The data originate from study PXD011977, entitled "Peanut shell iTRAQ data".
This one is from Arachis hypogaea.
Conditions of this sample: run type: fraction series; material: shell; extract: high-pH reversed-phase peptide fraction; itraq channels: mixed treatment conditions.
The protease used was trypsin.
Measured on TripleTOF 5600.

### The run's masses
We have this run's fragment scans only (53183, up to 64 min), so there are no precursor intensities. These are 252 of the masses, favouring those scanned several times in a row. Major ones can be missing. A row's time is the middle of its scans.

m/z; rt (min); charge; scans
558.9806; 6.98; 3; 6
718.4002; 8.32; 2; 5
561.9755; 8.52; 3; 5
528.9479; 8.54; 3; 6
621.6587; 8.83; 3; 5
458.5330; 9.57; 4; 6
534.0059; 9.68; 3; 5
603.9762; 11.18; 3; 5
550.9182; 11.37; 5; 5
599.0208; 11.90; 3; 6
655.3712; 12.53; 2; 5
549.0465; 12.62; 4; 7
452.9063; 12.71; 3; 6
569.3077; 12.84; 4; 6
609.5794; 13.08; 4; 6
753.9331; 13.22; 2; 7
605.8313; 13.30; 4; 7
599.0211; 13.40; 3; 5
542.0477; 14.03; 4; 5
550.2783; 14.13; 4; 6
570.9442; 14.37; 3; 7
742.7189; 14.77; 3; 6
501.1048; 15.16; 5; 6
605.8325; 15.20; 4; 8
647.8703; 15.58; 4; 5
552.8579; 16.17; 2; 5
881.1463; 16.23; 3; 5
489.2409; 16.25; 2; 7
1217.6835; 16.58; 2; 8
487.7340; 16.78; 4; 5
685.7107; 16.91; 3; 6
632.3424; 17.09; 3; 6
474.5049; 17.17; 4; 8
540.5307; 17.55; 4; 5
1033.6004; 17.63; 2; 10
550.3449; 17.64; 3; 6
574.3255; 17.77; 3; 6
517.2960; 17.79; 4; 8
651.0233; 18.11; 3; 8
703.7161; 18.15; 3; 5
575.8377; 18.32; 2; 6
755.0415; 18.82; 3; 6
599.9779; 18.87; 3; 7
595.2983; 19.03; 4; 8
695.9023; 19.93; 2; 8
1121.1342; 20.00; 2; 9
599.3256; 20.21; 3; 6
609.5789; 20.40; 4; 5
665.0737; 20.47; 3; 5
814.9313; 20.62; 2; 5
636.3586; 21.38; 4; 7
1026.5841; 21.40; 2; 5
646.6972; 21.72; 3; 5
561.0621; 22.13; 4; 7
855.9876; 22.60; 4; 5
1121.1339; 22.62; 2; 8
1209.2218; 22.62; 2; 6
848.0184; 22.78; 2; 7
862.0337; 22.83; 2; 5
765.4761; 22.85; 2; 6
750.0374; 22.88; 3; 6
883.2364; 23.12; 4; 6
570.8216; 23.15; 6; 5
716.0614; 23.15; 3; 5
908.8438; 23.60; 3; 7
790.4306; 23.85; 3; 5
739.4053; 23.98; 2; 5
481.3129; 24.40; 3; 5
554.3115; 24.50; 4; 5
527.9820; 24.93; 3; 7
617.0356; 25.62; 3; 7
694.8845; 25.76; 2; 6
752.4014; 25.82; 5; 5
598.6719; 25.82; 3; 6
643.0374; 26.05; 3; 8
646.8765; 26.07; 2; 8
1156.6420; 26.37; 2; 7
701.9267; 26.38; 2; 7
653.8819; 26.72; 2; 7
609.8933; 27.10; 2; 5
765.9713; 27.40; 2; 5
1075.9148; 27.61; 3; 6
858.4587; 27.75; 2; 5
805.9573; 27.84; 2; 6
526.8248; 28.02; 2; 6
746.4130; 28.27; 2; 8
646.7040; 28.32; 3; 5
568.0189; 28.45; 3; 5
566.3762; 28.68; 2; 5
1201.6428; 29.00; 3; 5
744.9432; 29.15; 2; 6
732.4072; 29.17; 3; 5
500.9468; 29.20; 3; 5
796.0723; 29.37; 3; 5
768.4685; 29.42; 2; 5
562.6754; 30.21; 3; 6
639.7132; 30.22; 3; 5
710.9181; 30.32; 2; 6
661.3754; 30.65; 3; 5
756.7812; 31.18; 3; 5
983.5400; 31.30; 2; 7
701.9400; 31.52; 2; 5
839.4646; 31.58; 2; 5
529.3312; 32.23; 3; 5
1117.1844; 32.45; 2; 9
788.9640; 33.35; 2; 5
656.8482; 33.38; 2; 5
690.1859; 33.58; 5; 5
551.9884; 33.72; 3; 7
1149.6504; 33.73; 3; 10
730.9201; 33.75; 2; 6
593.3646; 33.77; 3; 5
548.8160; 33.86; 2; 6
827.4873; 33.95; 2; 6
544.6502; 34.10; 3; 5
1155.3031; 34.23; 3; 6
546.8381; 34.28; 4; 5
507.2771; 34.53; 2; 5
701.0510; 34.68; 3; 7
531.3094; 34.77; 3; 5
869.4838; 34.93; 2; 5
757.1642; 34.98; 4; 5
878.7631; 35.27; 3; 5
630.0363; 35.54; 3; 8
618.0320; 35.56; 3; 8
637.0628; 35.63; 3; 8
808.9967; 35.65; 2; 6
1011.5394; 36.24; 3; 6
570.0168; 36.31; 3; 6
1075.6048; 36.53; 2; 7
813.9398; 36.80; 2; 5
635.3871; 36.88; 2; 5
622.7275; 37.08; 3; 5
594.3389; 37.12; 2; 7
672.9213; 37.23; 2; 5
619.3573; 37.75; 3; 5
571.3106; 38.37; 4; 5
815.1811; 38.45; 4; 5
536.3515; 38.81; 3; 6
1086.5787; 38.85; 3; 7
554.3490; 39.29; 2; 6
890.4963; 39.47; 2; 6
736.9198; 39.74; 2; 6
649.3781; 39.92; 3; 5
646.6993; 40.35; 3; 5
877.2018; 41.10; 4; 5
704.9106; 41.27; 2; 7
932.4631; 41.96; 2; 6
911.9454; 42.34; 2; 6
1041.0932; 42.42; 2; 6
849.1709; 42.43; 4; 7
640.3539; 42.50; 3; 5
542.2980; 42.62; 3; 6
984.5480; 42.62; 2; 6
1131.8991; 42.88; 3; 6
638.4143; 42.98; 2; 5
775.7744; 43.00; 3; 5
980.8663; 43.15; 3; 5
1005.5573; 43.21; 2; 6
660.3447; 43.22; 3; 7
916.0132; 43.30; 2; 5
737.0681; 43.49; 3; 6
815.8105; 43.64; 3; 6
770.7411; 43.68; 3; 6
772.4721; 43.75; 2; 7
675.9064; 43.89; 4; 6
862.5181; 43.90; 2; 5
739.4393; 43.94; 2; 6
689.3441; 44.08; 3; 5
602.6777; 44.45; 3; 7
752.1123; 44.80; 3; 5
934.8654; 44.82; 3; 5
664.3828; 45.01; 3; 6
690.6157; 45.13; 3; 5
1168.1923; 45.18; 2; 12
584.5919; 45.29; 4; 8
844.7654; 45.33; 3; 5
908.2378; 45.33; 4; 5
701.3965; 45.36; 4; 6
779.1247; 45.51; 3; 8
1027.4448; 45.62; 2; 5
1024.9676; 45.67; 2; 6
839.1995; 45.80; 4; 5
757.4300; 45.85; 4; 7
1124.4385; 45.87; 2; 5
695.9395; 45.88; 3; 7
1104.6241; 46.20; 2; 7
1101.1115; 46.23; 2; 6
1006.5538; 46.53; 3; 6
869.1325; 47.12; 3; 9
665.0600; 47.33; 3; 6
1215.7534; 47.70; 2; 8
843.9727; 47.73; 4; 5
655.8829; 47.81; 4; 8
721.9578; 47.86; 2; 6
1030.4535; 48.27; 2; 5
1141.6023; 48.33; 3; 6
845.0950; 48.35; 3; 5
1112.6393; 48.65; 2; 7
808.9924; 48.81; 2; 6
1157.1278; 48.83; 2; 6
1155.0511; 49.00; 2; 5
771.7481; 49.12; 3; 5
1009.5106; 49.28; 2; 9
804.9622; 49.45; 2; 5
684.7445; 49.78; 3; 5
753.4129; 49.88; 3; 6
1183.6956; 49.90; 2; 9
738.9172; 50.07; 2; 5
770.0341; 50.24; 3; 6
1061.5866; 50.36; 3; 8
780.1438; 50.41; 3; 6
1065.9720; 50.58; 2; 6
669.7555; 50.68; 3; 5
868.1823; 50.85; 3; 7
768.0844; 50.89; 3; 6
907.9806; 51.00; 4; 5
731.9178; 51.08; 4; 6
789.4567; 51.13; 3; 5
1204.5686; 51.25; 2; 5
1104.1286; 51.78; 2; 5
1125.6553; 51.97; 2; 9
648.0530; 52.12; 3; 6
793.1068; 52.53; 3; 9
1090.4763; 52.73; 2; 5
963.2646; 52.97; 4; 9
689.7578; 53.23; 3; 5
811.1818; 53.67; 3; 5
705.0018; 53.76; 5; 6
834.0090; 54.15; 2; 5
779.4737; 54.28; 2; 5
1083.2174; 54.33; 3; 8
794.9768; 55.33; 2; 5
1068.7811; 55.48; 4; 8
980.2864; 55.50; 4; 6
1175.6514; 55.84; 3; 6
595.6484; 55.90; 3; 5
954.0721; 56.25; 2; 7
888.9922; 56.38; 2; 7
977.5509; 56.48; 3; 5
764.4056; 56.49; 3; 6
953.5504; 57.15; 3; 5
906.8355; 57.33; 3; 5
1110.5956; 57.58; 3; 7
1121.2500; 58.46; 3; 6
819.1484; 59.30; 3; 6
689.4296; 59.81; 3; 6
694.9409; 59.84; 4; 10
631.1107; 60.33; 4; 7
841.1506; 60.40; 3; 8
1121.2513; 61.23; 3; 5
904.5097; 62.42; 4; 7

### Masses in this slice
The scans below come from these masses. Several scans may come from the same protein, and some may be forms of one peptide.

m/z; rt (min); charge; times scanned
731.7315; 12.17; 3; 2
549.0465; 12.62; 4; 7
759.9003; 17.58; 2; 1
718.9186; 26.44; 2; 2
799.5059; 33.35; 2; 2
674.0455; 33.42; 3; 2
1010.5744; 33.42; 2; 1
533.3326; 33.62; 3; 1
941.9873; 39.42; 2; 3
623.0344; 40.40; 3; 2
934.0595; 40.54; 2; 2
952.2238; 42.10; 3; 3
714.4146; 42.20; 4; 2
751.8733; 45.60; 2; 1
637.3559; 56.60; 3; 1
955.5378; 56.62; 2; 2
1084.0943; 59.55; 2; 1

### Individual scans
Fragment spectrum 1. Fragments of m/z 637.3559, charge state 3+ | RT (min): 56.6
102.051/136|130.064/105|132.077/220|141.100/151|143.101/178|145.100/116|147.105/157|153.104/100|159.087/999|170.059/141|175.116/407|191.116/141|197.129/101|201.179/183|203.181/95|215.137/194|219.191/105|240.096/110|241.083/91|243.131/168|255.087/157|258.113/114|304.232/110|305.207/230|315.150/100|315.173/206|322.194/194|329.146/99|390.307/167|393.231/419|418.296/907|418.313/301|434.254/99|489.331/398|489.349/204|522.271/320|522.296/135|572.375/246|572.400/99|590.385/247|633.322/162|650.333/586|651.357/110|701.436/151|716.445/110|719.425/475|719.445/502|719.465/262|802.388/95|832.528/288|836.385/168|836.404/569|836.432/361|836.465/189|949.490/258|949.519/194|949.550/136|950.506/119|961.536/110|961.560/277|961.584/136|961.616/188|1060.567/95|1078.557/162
Identified fragments:
- y1 +R, 175.116
- y2 +F, 322.194
- y3 +A, 393.231
- y4 +E, 522.271
- y5 +Q, 650.333
- y6 +W, 836.404
- y7 +L, 949.490
- b1 +[iTRAQ8plex]-I, 418.296
- b2 +A, 489.331
- b3 +T, 590.385
- b4 +E, 719.425
- b6 +LE, 961.560
- b3-H2O, 572.375
- a1, 390.307
- internal-QEA, 329.146
Interpretation: [iTRAQ8plex]-IATELELWQEAFR
Estimated probability: 0.99

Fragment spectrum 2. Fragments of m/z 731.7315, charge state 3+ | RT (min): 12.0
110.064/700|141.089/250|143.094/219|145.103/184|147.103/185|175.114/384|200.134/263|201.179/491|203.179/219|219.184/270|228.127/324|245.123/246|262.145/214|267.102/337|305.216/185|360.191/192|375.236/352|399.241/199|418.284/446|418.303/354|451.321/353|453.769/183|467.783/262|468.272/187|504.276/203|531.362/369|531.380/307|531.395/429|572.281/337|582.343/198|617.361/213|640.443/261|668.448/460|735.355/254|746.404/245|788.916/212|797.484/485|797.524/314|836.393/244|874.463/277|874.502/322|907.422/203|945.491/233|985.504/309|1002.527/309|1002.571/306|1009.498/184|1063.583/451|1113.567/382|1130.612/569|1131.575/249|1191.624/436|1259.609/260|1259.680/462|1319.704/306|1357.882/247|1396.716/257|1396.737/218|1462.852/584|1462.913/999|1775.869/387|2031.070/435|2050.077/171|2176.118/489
Identified fragments:
- y3 +LSR, 375.236
- y4 +E, 504.276
- y5 +I, 617.361
- y6 +E, 746.404
- y7 +Q, 874.463
- y8 +Q, 1002.527
- y10 +EQ, 1259.609
- y14, 1775.869
- b1 +[iTRAQ8plex]-I, 418.303
- b2 +L, 531.380
- b3 +H, 668.448
- b4 +E, 797.484
- b4 2+, 399.241
- b6 +HE, 1063.583
- b8 +QQ, 1319.704
- b10 2+ +QE, 788.916
- y2-NH3, 245.123
- y8-NH3, 985.504
- y9-NH3, 1113.567
- a3, 640.443
Interpretation: [iTRAQ8plex]-ILHEHEQQQEIELSR
Estimated probability: 0.99

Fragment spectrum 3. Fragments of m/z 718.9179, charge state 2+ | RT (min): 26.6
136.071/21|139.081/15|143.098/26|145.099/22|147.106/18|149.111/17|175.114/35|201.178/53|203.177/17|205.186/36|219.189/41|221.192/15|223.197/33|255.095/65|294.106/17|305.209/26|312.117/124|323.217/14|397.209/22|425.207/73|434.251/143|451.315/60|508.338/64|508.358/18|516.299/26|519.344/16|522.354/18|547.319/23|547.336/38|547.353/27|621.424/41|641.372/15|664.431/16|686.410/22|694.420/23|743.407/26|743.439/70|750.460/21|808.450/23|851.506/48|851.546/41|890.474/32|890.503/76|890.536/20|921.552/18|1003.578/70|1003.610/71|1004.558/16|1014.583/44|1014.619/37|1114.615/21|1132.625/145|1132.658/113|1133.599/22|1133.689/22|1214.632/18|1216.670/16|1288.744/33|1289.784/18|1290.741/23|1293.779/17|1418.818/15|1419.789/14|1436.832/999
Identified fragments:
- y5, 516.299
- y8 +GGI, 743.407
- y9 +F, 890.474
- y10 +L, 1003.578
- b1 +[iTRAQ8plex]-E, 434.251
- b2 +L, 547.336
- b3 +F, 694.420
- b5 +GG, 808.450
- b6 +I, 921.552
- a2, 519.344
Interpretation: [iTRAQ8plex]-ELFGGIGQVGR
Estimated probability: 0.90

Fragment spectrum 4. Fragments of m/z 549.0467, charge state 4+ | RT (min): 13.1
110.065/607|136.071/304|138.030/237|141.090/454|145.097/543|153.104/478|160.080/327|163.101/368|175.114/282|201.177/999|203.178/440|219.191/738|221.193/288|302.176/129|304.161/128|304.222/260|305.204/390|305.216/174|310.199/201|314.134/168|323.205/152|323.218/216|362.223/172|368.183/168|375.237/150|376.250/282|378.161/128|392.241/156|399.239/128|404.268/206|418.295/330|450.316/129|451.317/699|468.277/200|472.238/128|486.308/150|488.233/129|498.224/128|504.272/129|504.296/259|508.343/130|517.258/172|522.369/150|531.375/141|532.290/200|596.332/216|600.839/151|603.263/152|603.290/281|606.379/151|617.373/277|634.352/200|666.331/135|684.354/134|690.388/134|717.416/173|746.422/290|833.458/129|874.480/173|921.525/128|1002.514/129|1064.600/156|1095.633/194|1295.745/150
The same neutral mass as scan 2, at another charge. Shared peaks include that scan's b1, b2, b4 2+, y3, y4, y5, y7 and y8.
Identified fragments:
- y3 +LSR, 375.237
- y4 +E, 504.272
- y5 +I, 617.373
- y7 +QE, 874.480
- y8 +Q, 1002.514
- b1 +[iTRAQ8plex]-I, 418.295
- b2 +L, 531.375
- b4 2+ +HE, 399.239
- b6 2+ +HE, 532.290
- b7 2+ +Q, 596.332
Interpretation: [iTRAQ8plex]-ILHEHEQQQEIELSR
Estimated probability: 0.90

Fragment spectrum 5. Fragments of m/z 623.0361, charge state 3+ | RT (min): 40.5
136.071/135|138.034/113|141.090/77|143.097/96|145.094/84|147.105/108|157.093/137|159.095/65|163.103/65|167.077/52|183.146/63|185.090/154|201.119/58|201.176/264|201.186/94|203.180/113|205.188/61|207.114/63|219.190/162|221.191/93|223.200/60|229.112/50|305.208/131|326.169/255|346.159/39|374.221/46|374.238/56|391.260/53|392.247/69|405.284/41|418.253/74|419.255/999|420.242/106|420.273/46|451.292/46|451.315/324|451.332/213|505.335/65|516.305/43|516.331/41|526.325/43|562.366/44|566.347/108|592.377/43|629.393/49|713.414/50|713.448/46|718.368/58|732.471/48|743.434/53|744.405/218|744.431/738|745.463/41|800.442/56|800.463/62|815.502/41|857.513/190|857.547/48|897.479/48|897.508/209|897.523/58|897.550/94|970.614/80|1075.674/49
Identified fragments:
- y1 +K[iTRAQ8plex], 451.315
- y2 +D, 566.347
- y3 +F, 713.414
- y4 +S, 800.442
- y5 +P, 897.508
- b1 +[iTRAQ8plex]-N, 419.255
- b2 +P, 516.305
- b3 +L, 629.393
- b4 +D, 744.431
- b5 +I, 857.513
- a1, 391.260
- internal-PLD, 326.169
Interpretation: [iTRAQ8plex]-NPLDILPSFDK[iTRAQ8plex]
Estimated probability: 0.99

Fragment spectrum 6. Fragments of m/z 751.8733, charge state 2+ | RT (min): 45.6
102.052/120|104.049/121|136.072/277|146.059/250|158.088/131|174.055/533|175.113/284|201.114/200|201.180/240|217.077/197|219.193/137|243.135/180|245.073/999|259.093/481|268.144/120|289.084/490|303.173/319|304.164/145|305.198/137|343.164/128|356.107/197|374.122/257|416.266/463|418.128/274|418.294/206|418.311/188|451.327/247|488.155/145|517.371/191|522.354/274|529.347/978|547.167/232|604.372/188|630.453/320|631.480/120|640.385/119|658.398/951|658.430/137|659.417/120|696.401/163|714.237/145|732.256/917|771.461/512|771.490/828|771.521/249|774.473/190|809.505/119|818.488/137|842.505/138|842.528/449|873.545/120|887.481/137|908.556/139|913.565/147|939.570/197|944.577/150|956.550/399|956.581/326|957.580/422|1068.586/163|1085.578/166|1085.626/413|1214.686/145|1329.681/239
Identified fragments:
- y2 +QR, 303.173
- y3 +L, 416.266
- y4 +L, 529.347
- y5 +E, 658.398
- y6 +L, 771.461
- y7 +A, 842.505
- y8 +N, 956.550
- y9 +E, 1085.578
- y11 +DE, 1329.681
- b1 +[Acetyl]-M, 174.055
- b2 +D, 289.084
- b3 +E, 418.128
- b4 +E, 547.167
- b6 +NA, 732.256
- y5-H2O, 640.385
- y9-NH3, 1068.586
- b6-H2O, 714.237
Interpretation: [Acetyl]-MDEENALELLQR
Estimated probability: 0.99

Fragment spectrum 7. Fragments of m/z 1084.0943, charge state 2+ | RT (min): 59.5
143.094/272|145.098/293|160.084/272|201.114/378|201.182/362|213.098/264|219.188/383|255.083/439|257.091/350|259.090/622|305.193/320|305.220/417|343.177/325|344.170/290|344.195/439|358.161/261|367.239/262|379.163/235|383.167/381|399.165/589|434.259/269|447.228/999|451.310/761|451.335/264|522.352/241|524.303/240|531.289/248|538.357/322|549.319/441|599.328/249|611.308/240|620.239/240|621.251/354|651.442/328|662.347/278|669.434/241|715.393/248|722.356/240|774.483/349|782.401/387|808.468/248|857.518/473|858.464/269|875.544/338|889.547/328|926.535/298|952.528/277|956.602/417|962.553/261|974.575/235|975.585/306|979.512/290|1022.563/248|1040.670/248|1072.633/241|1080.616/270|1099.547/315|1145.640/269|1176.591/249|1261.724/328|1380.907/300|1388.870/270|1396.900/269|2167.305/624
Identified fragments: nothing assigned
Interpretation: no reliable match

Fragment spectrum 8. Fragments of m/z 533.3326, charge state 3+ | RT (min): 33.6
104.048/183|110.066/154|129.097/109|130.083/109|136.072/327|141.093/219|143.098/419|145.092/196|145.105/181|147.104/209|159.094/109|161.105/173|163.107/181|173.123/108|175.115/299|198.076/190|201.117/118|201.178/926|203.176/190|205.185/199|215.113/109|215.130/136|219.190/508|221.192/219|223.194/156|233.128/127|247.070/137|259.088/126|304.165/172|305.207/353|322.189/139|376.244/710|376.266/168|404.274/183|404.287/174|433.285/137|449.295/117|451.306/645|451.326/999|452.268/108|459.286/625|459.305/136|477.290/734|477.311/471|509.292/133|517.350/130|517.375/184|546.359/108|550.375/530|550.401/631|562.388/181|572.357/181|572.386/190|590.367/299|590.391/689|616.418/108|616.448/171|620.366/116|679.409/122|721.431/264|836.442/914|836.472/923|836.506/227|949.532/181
Identified fragments:
- y1 +K[iTRAQ8plex], 451.326
- b1 +[iTRAQ8plex]-A, 376.244
- b2 +T, 477.290
- b3 +I, 590.391
- b4 +M, 721.431
- b5 +D, 836.442
- b6 +L, 949.532
- b2-H2O, 459.286
- a2, 449.295
- a3, 562.388
Interpretation: [iTRAQ8plex]-ATIMDLVVK[iTRAQ8plex]
Estimated probability: 0.99

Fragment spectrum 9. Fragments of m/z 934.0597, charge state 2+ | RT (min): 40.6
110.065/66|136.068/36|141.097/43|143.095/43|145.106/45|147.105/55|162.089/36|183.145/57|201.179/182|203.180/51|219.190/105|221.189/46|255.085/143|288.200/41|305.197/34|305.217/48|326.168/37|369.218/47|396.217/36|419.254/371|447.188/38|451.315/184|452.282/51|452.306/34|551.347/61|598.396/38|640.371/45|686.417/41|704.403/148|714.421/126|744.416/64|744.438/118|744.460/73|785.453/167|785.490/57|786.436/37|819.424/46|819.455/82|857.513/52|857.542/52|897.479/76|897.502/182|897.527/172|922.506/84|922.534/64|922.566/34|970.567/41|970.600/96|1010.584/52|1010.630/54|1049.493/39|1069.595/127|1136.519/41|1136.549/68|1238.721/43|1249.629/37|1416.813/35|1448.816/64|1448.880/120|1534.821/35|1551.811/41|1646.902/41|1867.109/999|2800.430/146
The same neutral mass as scan 5, at another charge and at about the same time. Shared peaks include that scan's b1, b4, b5, y1 and y5.
Identified fragments:
- y1 +K[iTRAQ8plex], 451.315
- y5, 897.502
- y6 +L, 1010.584
- y10, 1448.816
- b1 +[iTRAQ8plex]-N, 419.254
- b4 +PLD, 744.416
- b5 +I, 857.513
- b6 +L, 970.600
Interpretation: [iTRAQ8plex]-NPLDILPSFDK[iTRAQ8plex]
Estimated probability: 0.99

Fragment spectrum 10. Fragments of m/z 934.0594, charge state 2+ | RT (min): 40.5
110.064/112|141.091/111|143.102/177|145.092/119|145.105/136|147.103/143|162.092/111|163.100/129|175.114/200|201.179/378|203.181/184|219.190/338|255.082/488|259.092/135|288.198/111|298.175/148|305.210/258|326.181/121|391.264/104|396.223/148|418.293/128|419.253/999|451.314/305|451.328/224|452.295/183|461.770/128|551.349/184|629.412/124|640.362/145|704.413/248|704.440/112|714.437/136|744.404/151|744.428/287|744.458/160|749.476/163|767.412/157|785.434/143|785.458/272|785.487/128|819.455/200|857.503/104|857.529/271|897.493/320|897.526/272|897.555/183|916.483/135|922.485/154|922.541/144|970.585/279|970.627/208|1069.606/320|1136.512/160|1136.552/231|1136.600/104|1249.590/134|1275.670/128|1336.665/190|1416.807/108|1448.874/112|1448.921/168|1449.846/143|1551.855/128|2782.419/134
Same precursor as scan 9 and at about the same time. Shared peaks include that scan's b1, b4, b5, b6, y1 and y5.
Identified fragments:
- y1 +K[iTRAQ8plex], 451.314
- y5, 897.493
- b1 +[iTRAQ8plex]-N, 419.253
- b4 +PLD, 744.428
- b5 +I, 857.503
- b6 +L, 970.585
- a1, 391.264
- intact tag, 305.210
Interpretation: [iTRAQ8plex]-NPLDILPSFDK[iTRAQ8plex]
Estimated probability: 0.99

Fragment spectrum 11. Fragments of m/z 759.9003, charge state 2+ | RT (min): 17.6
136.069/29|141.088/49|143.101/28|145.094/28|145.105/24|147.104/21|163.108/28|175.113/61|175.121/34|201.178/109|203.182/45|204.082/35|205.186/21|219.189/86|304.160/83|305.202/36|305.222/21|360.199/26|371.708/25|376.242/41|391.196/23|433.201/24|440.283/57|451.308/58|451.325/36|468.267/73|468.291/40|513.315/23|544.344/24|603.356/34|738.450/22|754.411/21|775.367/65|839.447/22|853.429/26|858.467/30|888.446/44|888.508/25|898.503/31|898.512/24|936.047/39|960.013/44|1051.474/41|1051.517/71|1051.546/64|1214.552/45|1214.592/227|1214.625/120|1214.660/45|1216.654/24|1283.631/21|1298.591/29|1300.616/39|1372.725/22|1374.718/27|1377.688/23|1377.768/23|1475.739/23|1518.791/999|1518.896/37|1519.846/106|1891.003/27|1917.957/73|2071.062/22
Identified fragments:
- y1 +R, 175.121
- y2 +E, 304.160
- y3 +E, 433.201
- y6 +NVE, 775.367
- y7 +L, 888.446
- y8 +Y, 1051.517
- b1 +[iTRAQ8plex]-Y, 468.267
- b4 +YLN, 858.467
- a1, 440.283
- a2, 603.356
Interpretation: [iTRAQ8plex]-YYLNVEEER
Estimated probability: 0.90

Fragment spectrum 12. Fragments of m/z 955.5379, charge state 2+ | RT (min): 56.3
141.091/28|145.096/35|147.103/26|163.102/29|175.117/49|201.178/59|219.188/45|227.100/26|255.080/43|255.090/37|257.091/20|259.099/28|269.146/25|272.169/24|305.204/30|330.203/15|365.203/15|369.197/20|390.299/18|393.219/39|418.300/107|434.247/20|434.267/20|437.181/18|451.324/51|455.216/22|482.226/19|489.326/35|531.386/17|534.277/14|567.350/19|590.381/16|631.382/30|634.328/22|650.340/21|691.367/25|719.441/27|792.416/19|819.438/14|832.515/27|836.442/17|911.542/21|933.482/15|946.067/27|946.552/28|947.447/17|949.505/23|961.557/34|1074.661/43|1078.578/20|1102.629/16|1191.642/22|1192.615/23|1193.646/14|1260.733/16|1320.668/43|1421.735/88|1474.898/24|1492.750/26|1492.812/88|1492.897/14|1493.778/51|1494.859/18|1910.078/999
The same neutral mass as scan 1, in a different charge state and at about the same time. Recurring here: scan 1's b1, b2, b3, b4, b6, y1, y5 and y7.
Identified fragments:
- y1 +R, 175.117
- y3 +AF, 393.219
- y5 +QE, 650.340
- y7 +LW, 949.505
- y9 +LE, 1191.642
- y10 +E, 1320.668
- y11 +T, 1421.735
- y12 +A, 1492.750
- b1 +[iTRAQ8plex]-I, 418.300
- b2 +A, 489.326
- b3 +T, 590.381
- b4 +E, 719.441
- b5 +L, 832.515
- b6 +E, 961.557
- b7 +L, 1074.661
- b8 +W, 1260.733
- a1, 390.299
Interpretation: [iTRAQ8plex]-IATELELWQEAFR
Estimated probability: 0.99

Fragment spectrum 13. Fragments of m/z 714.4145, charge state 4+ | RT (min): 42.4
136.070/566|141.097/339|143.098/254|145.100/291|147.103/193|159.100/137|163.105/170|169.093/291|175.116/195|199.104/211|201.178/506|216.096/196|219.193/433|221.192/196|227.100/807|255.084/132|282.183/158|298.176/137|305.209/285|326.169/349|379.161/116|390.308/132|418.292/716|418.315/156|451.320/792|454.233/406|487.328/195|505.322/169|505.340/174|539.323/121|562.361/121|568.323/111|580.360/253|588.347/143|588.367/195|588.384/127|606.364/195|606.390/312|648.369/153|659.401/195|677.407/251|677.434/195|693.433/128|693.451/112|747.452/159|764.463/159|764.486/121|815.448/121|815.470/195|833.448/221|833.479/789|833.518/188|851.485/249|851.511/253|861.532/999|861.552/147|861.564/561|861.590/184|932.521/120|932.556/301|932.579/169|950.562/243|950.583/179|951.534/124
Identified fragments:
- y1 +K[iTRAQ8plex], 451.320
- y2 +E, 580.360
- y3 +L, 693.451
- y4 +A, 764.486
- y5 +P, 861.532
- b1 +[iTRAQ8plex]-L, 418.292
- b2 +S, 505.322
- b3 +T, 606.364
- b4 +A, 677.407
- b6 +SS, 851.485
- b7 +V, 950.562
- y2-H2O, 562.361
- y4-NH3, 747.452
- b2-H2O, 487.328
- b3-H2O, 588.367
- b4-H2O, 659.401
- b6-H2O, 833.479
- b7-H2O, 932.521
- a1, 390.308
- internal-PAL, 282.183
- internal-VPE, 326.169
- internal-SQY, 379.161
- internal-PEVQ, 454.233
Interpretation: [iTRAQ8plex]-LSTASSVPEVQLSQYVPALEK[iTRAQ8plex]
Estimated probability: 0.99

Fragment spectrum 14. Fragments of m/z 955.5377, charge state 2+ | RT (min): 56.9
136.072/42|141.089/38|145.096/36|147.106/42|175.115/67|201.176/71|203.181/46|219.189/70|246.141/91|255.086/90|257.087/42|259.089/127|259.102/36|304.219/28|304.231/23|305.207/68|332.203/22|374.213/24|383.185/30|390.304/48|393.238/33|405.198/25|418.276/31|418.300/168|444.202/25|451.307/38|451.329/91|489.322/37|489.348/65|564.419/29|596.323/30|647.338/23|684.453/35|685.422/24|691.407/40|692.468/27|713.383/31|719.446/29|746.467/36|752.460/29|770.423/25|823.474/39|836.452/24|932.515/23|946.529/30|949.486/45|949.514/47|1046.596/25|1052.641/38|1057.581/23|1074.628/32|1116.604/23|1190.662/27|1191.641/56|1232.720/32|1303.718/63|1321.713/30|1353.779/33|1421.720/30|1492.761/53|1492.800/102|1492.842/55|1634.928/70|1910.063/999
The same precursor as scan 12. Shared peaks include that scan's b1, y7, y9, y11 and y12.
Identified fragments:
- y7, 949.486
- y9 +LE, 1191.641
- y9 2+, 596.323
- y11 +TE, 1421.720
- y12 +A, 1492.761
- b1 +[iTRAQ8plex]-I, 418.300
- b7, 1074.628
- a1, 390.304
- prec-H2O 2+, 946.529
Interpretation: [iTRAQ8plex]-IATELELWQEAFR
Estimated probability: 0.90

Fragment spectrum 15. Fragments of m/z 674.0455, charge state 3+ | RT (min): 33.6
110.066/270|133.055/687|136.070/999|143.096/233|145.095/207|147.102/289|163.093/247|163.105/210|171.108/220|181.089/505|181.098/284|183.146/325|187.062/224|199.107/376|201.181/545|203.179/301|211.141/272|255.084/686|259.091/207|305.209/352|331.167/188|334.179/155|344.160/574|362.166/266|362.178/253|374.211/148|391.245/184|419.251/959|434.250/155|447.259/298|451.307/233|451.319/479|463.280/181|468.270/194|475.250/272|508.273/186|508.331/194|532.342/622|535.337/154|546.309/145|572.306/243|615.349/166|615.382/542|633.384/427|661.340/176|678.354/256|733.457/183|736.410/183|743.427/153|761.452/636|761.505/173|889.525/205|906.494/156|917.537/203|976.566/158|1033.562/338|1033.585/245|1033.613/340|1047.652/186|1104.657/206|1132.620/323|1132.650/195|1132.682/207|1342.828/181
Identified fragments:
- y6, 678.354
- b1 +[iTRAQ8plex]-N, 419.251
- b2 +L, 532.342
- b3 +T, 633.384
- b4 +Q, 761.452
- b7 +QSG, 1033.562
- b8 +V, 1132.620
- b3-H2O, 615.382
- b4-H2O, 743.427
- a4, 733.457
- internal-QQS, 344.160
- internal-PIPTY, 572.306
Interpretation: [iTRAQ8plex]-NLTQQSGVPIPTYLAN
Estimated probability: 0.90

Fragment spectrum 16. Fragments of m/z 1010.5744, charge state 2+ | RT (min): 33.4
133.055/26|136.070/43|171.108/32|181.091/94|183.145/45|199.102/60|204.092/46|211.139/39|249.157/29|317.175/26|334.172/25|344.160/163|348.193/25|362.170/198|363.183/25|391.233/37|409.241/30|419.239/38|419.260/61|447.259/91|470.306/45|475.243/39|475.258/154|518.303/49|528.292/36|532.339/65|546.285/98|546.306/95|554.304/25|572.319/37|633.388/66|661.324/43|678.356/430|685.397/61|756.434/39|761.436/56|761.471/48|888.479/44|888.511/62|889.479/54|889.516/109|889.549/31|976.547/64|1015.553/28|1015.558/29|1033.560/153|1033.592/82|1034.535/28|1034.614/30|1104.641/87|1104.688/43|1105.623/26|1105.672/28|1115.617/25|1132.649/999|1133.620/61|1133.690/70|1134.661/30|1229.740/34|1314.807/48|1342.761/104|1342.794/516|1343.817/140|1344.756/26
The same neutral mass as scan 15, at another charge and at about the same time. Recurring here: scan 15's b1, b2, b3, b4, b7 and y6.
Identified fragments:
- y6, 678.356
- y8 +PI, 888.479
- b1 +[iTRAQ8plex]-N, 419.260
- b2 +L, 532.339
- b3 +T, 633.388
- b4 +Q, 761.436
- b5 +Q, 889.516
- b6 +S, 976.547
- b7 +G, 1033.560
- b10 +VPI, 1342.761
- y6-NH3, 661.324
- b7-H2O, 1015.553
- b8-NH3, 1115.617
- internal-QQS, 344.160
- internal-YLA, 348.193
- internal-PTY, 362.170
- internal-IPTY, 475.258
- internal-PIPTYL, 685.397
Interpretation: [iTRAQ8plex]-NLTQQSGVPIPTYLAN
Estimated probability: 0.99

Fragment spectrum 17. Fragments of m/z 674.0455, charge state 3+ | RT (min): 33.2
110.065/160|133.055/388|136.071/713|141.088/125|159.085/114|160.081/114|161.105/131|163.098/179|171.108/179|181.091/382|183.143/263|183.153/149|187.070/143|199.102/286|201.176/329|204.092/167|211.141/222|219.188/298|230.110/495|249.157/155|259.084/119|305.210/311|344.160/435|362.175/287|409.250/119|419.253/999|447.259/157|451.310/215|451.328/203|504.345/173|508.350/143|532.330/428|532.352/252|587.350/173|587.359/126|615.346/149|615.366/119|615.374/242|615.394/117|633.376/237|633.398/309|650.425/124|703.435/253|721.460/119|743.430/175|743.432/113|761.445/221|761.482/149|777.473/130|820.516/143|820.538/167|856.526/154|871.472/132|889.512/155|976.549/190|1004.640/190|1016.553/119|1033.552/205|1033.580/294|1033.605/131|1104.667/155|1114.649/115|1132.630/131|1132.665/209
The same precursor as scan 15 and at about the same time. The peaks in common include scan 15's b1, b2, b3, b4, b7 and b8.
Identified fragments:
- b1 +[iTRAQ8plex]-N, 419.253
- b2 +L, 532.330
- b3 +T, 633.398
- b4 +Q, 761.445
- b5 +Q, 889.512
- b6 +S, 976.549
- b7 +G, 1033.552
- b8 +V, 1132.630
- y2-NH3, 187.070
- y8-NH3, 871.472
- b3-H2O, 615.374
- b4-H2O, 743.432
- a2, 504.345
Interpretation: [iTRAQ8plex]-NLTQQSGVPIPTYLAN
Estimated probability: 0.99

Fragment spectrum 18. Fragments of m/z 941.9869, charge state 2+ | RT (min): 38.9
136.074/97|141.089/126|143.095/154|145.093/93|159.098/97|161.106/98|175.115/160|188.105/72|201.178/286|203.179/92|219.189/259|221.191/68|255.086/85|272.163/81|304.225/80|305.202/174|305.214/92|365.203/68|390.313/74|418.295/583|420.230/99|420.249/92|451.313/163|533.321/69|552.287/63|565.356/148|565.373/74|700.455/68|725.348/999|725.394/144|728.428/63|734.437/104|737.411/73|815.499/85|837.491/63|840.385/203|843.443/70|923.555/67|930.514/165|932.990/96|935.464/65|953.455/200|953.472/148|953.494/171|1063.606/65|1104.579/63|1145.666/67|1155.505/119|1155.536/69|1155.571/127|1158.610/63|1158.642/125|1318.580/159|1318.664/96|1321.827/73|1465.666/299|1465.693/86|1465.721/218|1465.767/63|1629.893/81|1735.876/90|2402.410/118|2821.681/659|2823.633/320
Identified fragments:
- y6, 725.348
- y7 +N[Deamidated], 840.385
- y8 +L, 953.455
- y10 +SD, 1155.505
- y11 +Y, 1318.580
- y12 +F, 1465.666
- b1 +[iTRAQ8plex]-I, 418.295
- b2 +F, 565.373
- b3 +Y, 728.428
- b7, 1158.610
- y8-H2O, 935.464
- immonium Y, 136.074
- intact tag, 305.214
Interpretation: [iTRAQ8plex]-IFYSDLN[Deamidated]GFQMSR
Estimated probability: 0.60
Other candidates: other, 0.40

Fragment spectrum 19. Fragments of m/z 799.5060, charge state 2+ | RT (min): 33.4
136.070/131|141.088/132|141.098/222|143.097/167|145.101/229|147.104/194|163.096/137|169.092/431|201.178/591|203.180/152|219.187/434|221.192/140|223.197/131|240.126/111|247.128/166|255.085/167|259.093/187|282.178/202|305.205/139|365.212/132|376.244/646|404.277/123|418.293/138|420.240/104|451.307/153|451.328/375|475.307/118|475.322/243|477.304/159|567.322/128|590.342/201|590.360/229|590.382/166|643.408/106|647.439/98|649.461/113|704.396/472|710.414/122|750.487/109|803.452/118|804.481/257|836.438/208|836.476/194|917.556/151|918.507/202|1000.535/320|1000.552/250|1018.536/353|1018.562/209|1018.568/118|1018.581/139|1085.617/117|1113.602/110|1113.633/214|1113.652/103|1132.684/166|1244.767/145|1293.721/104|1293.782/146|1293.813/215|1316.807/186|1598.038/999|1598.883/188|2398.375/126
The same neutral mass as scan 8, in a different charge state and at about the same time. Recurring here: that scan's b1, b3 and b5.
Identified fragments:
- y3 +VVK[iTRAQ8plex], 649.461
- b1 +[iTRAQ8plex]-A, 376.244
- b2 +T, 477.304
- b3 +I, 590.382
- b5 +MD, 836.438
Interpretation: [iTRAQ8plex]-ATIMDLVVK[iTRAQ8plex]
Estimated probability: 0.90

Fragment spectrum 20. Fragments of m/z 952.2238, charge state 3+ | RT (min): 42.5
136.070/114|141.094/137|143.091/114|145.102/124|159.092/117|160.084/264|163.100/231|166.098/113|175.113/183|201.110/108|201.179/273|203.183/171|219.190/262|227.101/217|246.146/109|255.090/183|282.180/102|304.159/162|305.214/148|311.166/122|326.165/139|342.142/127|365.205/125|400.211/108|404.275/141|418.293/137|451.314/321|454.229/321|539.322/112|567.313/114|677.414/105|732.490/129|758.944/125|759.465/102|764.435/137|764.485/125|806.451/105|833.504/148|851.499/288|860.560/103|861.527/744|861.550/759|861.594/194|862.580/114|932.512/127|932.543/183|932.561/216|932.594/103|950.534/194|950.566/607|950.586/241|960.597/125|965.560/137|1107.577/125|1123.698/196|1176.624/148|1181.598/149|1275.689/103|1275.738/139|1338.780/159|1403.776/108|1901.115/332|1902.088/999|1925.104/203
The same neutral mass as scan 13, at another charge and at about the same time. The peaks in common include scan 13's b1, b4, y1, y4 and y5.
Identified fragments:
- y1 +K[iTRAQ8plex], 451.314
- y4 +ALE, 764.485
- y5 +P, 861.527
- y6 +V, 960.597
- y9 +SQY, 1338.780
- b1 +[iTRAQ8plex]-L, 418.293
- b4 +STA, 677.414
- b5 +S, 764.435
- b7 +SV, 950.534
- b9 +PE, 1176.624
- b10 +V, 1275.689
- b11 +Q, 1403.776
- b7-H2O, 932.543
- internal-PAL, 282.180
- internal-PEVQ, 454.229
- internal-PEVQL, 567.313
Interpretation: [iTRAQ8plex]-LSTASSVPEVQLSQYVPALEK[iTRAQ8plex]
Estimated probability: 0.99

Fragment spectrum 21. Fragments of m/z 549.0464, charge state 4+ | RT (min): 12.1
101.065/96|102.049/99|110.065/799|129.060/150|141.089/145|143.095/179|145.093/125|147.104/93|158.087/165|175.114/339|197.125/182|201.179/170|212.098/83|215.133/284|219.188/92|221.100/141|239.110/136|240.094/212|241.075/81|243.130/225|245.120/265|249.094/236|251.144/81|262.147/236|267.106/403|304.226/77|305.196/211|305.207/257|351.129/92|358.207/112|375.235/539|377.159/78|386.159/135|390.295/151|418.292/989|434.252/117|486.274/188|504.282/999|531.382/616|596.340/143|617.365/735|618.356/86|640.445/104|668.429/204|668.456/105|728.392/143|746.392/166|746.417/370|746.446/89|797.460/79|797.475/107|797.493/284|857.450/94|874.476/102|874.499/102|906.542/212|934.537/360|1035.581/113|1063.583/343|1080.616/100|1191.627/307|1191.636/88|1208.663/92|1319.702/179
The same precursor as scan 4. Recurring here: that scan's b1, b2, y3, y4, y5 and y7.
Identified fragments:
- y2 +SR, 262.147
- y3 +L, 375.235
- y4 +E, 504.282
- y5 +I, 617.365
- y6 +E, 746.392
- y7 +Q, 874.476
- b1 +[iTRAQ8plex]-I, 418.292
- b2 +L, 531.382
- b3 +H, 668.429
- b4 +E, 797.475
- b5 +H, 934.537
- b6 +E, 1063.583
- b7 +Q, 1191.636
- b8 +Q, 1319.702
- y2-NH3, 245.120
- y3-NH3, 358.207
- y4-H2O, 486.274
- y6-H2O, 728.392
- y7-NH3, 857.450
- a1, 390.295
- a3, 640.445
- a5, 906.542
- a6, 1035.581
- internal-HE, 267.106
Interpretation: [iTRAQ8plex]-ILHEHEQQQEIELSR
Estimated probability: 0.99

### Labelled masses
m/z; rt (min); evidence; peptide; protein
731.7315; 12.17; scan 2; [iTRAQ8plex]-ILHEHEQQQEIELSR; Eukaryotic translation initiation factor 3 subunit A (A0A444YMJ1)
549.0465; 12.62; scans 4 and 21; [iTRAQ8plex]-ILHEHEQQQEIELSR; Eukaryotic translation initiation factor 3 subunit A (A0A444YMJ1)
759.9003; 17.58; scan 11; [iTRAQ8plex]-YYLNVEEER; Eukaryotic translation initiation factor 3 subunit A (A0A444YMJ1)
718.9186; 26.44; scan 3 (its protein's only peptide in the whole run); [iTRAQ8plex]-ELFGGIGQVGR; Transcription initiation factor TFIID subunit 15b (A0A445AMM9) (rests on one peptide)
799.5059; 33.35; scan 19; [iTRAQ8plex]-ATIMDLVVK[iTRAQ8plex]; FAM86 N-terminal domain-containing protein (A0A444YK47)
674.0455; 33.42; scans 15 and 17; [iTRAQ8plex]-NLTQQSGVPIPTYLAN; FAM86 N-terminal domain-containing protein (A0A444YK47)
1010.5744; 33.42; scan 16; [iTRAQ8plex]-NLTQQSGVPIPTYLAN; FAM86 N-terminal domain-containing protein (A0A444YK47)
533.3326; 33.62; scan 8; [iTRAQ8plex]-ATIMDLVVK[iTRAQ8plex]; FAM86 N-terminal domain-containing protein (A0A444YK47)
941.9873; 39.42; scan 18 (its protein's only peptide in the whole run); [iTRAQ8plex]-IFYSDLN[Deamidated]GFQMSR (uncertain); Alpha-mannosidase (A0A445B3J8), if the peptide is right (rests on one peptide)
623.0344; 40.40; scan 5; [iTRAQ8plex]-NPLDILPSFDK[iTRAQ8plex]; FAM86 N-terminal domain-containing protein (A0A444YK47)
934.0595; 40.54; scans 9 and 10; [iTRAQ8plex]-NPLDILPSFDK[iTRAQ8plex]; FAM86 N-terminal domain-containing protein (A0A444YK47)
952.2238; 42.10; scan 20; [iTRAQ8plex]-LSTASSVPEVQLSQYVPALEK[iTRAQ8plex]; Eukaryotic translation initiation factor 3 subunit A (A0A444YMJ1)
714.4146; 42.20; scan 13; [iTRAQ8plex]-LSTASSVPEVQLSQYVPALEK[iTRAQ8plex]; Eukaryotic translation initiation factor 3 subunit A (A0A444YMJ1)
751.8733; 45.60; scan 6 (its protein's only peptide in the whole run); [Acetyl]-MDEENALELLQR; MHD1 domain-containing protein (A0A444XZA6) (rests on one peptide)
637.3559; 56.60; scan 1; [iTRAQ8plex]-IATELELWQEAFR; Eukaryotic translation initiation factor 3 subunit A (A0A444YMJ1)
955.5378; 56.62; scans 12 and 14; [iTRAQ8plex]-IATELELWQEAFR; Eukaryotic translation initiation factor 3 subunit A (A0A444YMJ1)
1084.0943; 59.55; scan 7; unknown; -

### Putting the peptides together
- Scans 1, 2, 4, 11, 12, 13, 14, 20 and 21: 4 peptides of Eukaryotic translation initiation factor 3 subunit A (Ahy_B06g081995, A0A444YMJ1). These scans cover residues 240-252, 428-448, 717-731 and 796-804 of its 961 residues.
- Scans 5, 8, 9, 10, 15, 16, 17 and 19: 3 peptides of FAM86 N-terminal domain-containing protein (Ahy_B06g081092, A0A444YK47). These scans cover residues 502-512, 867-875 and 934-949 of its 949 residues.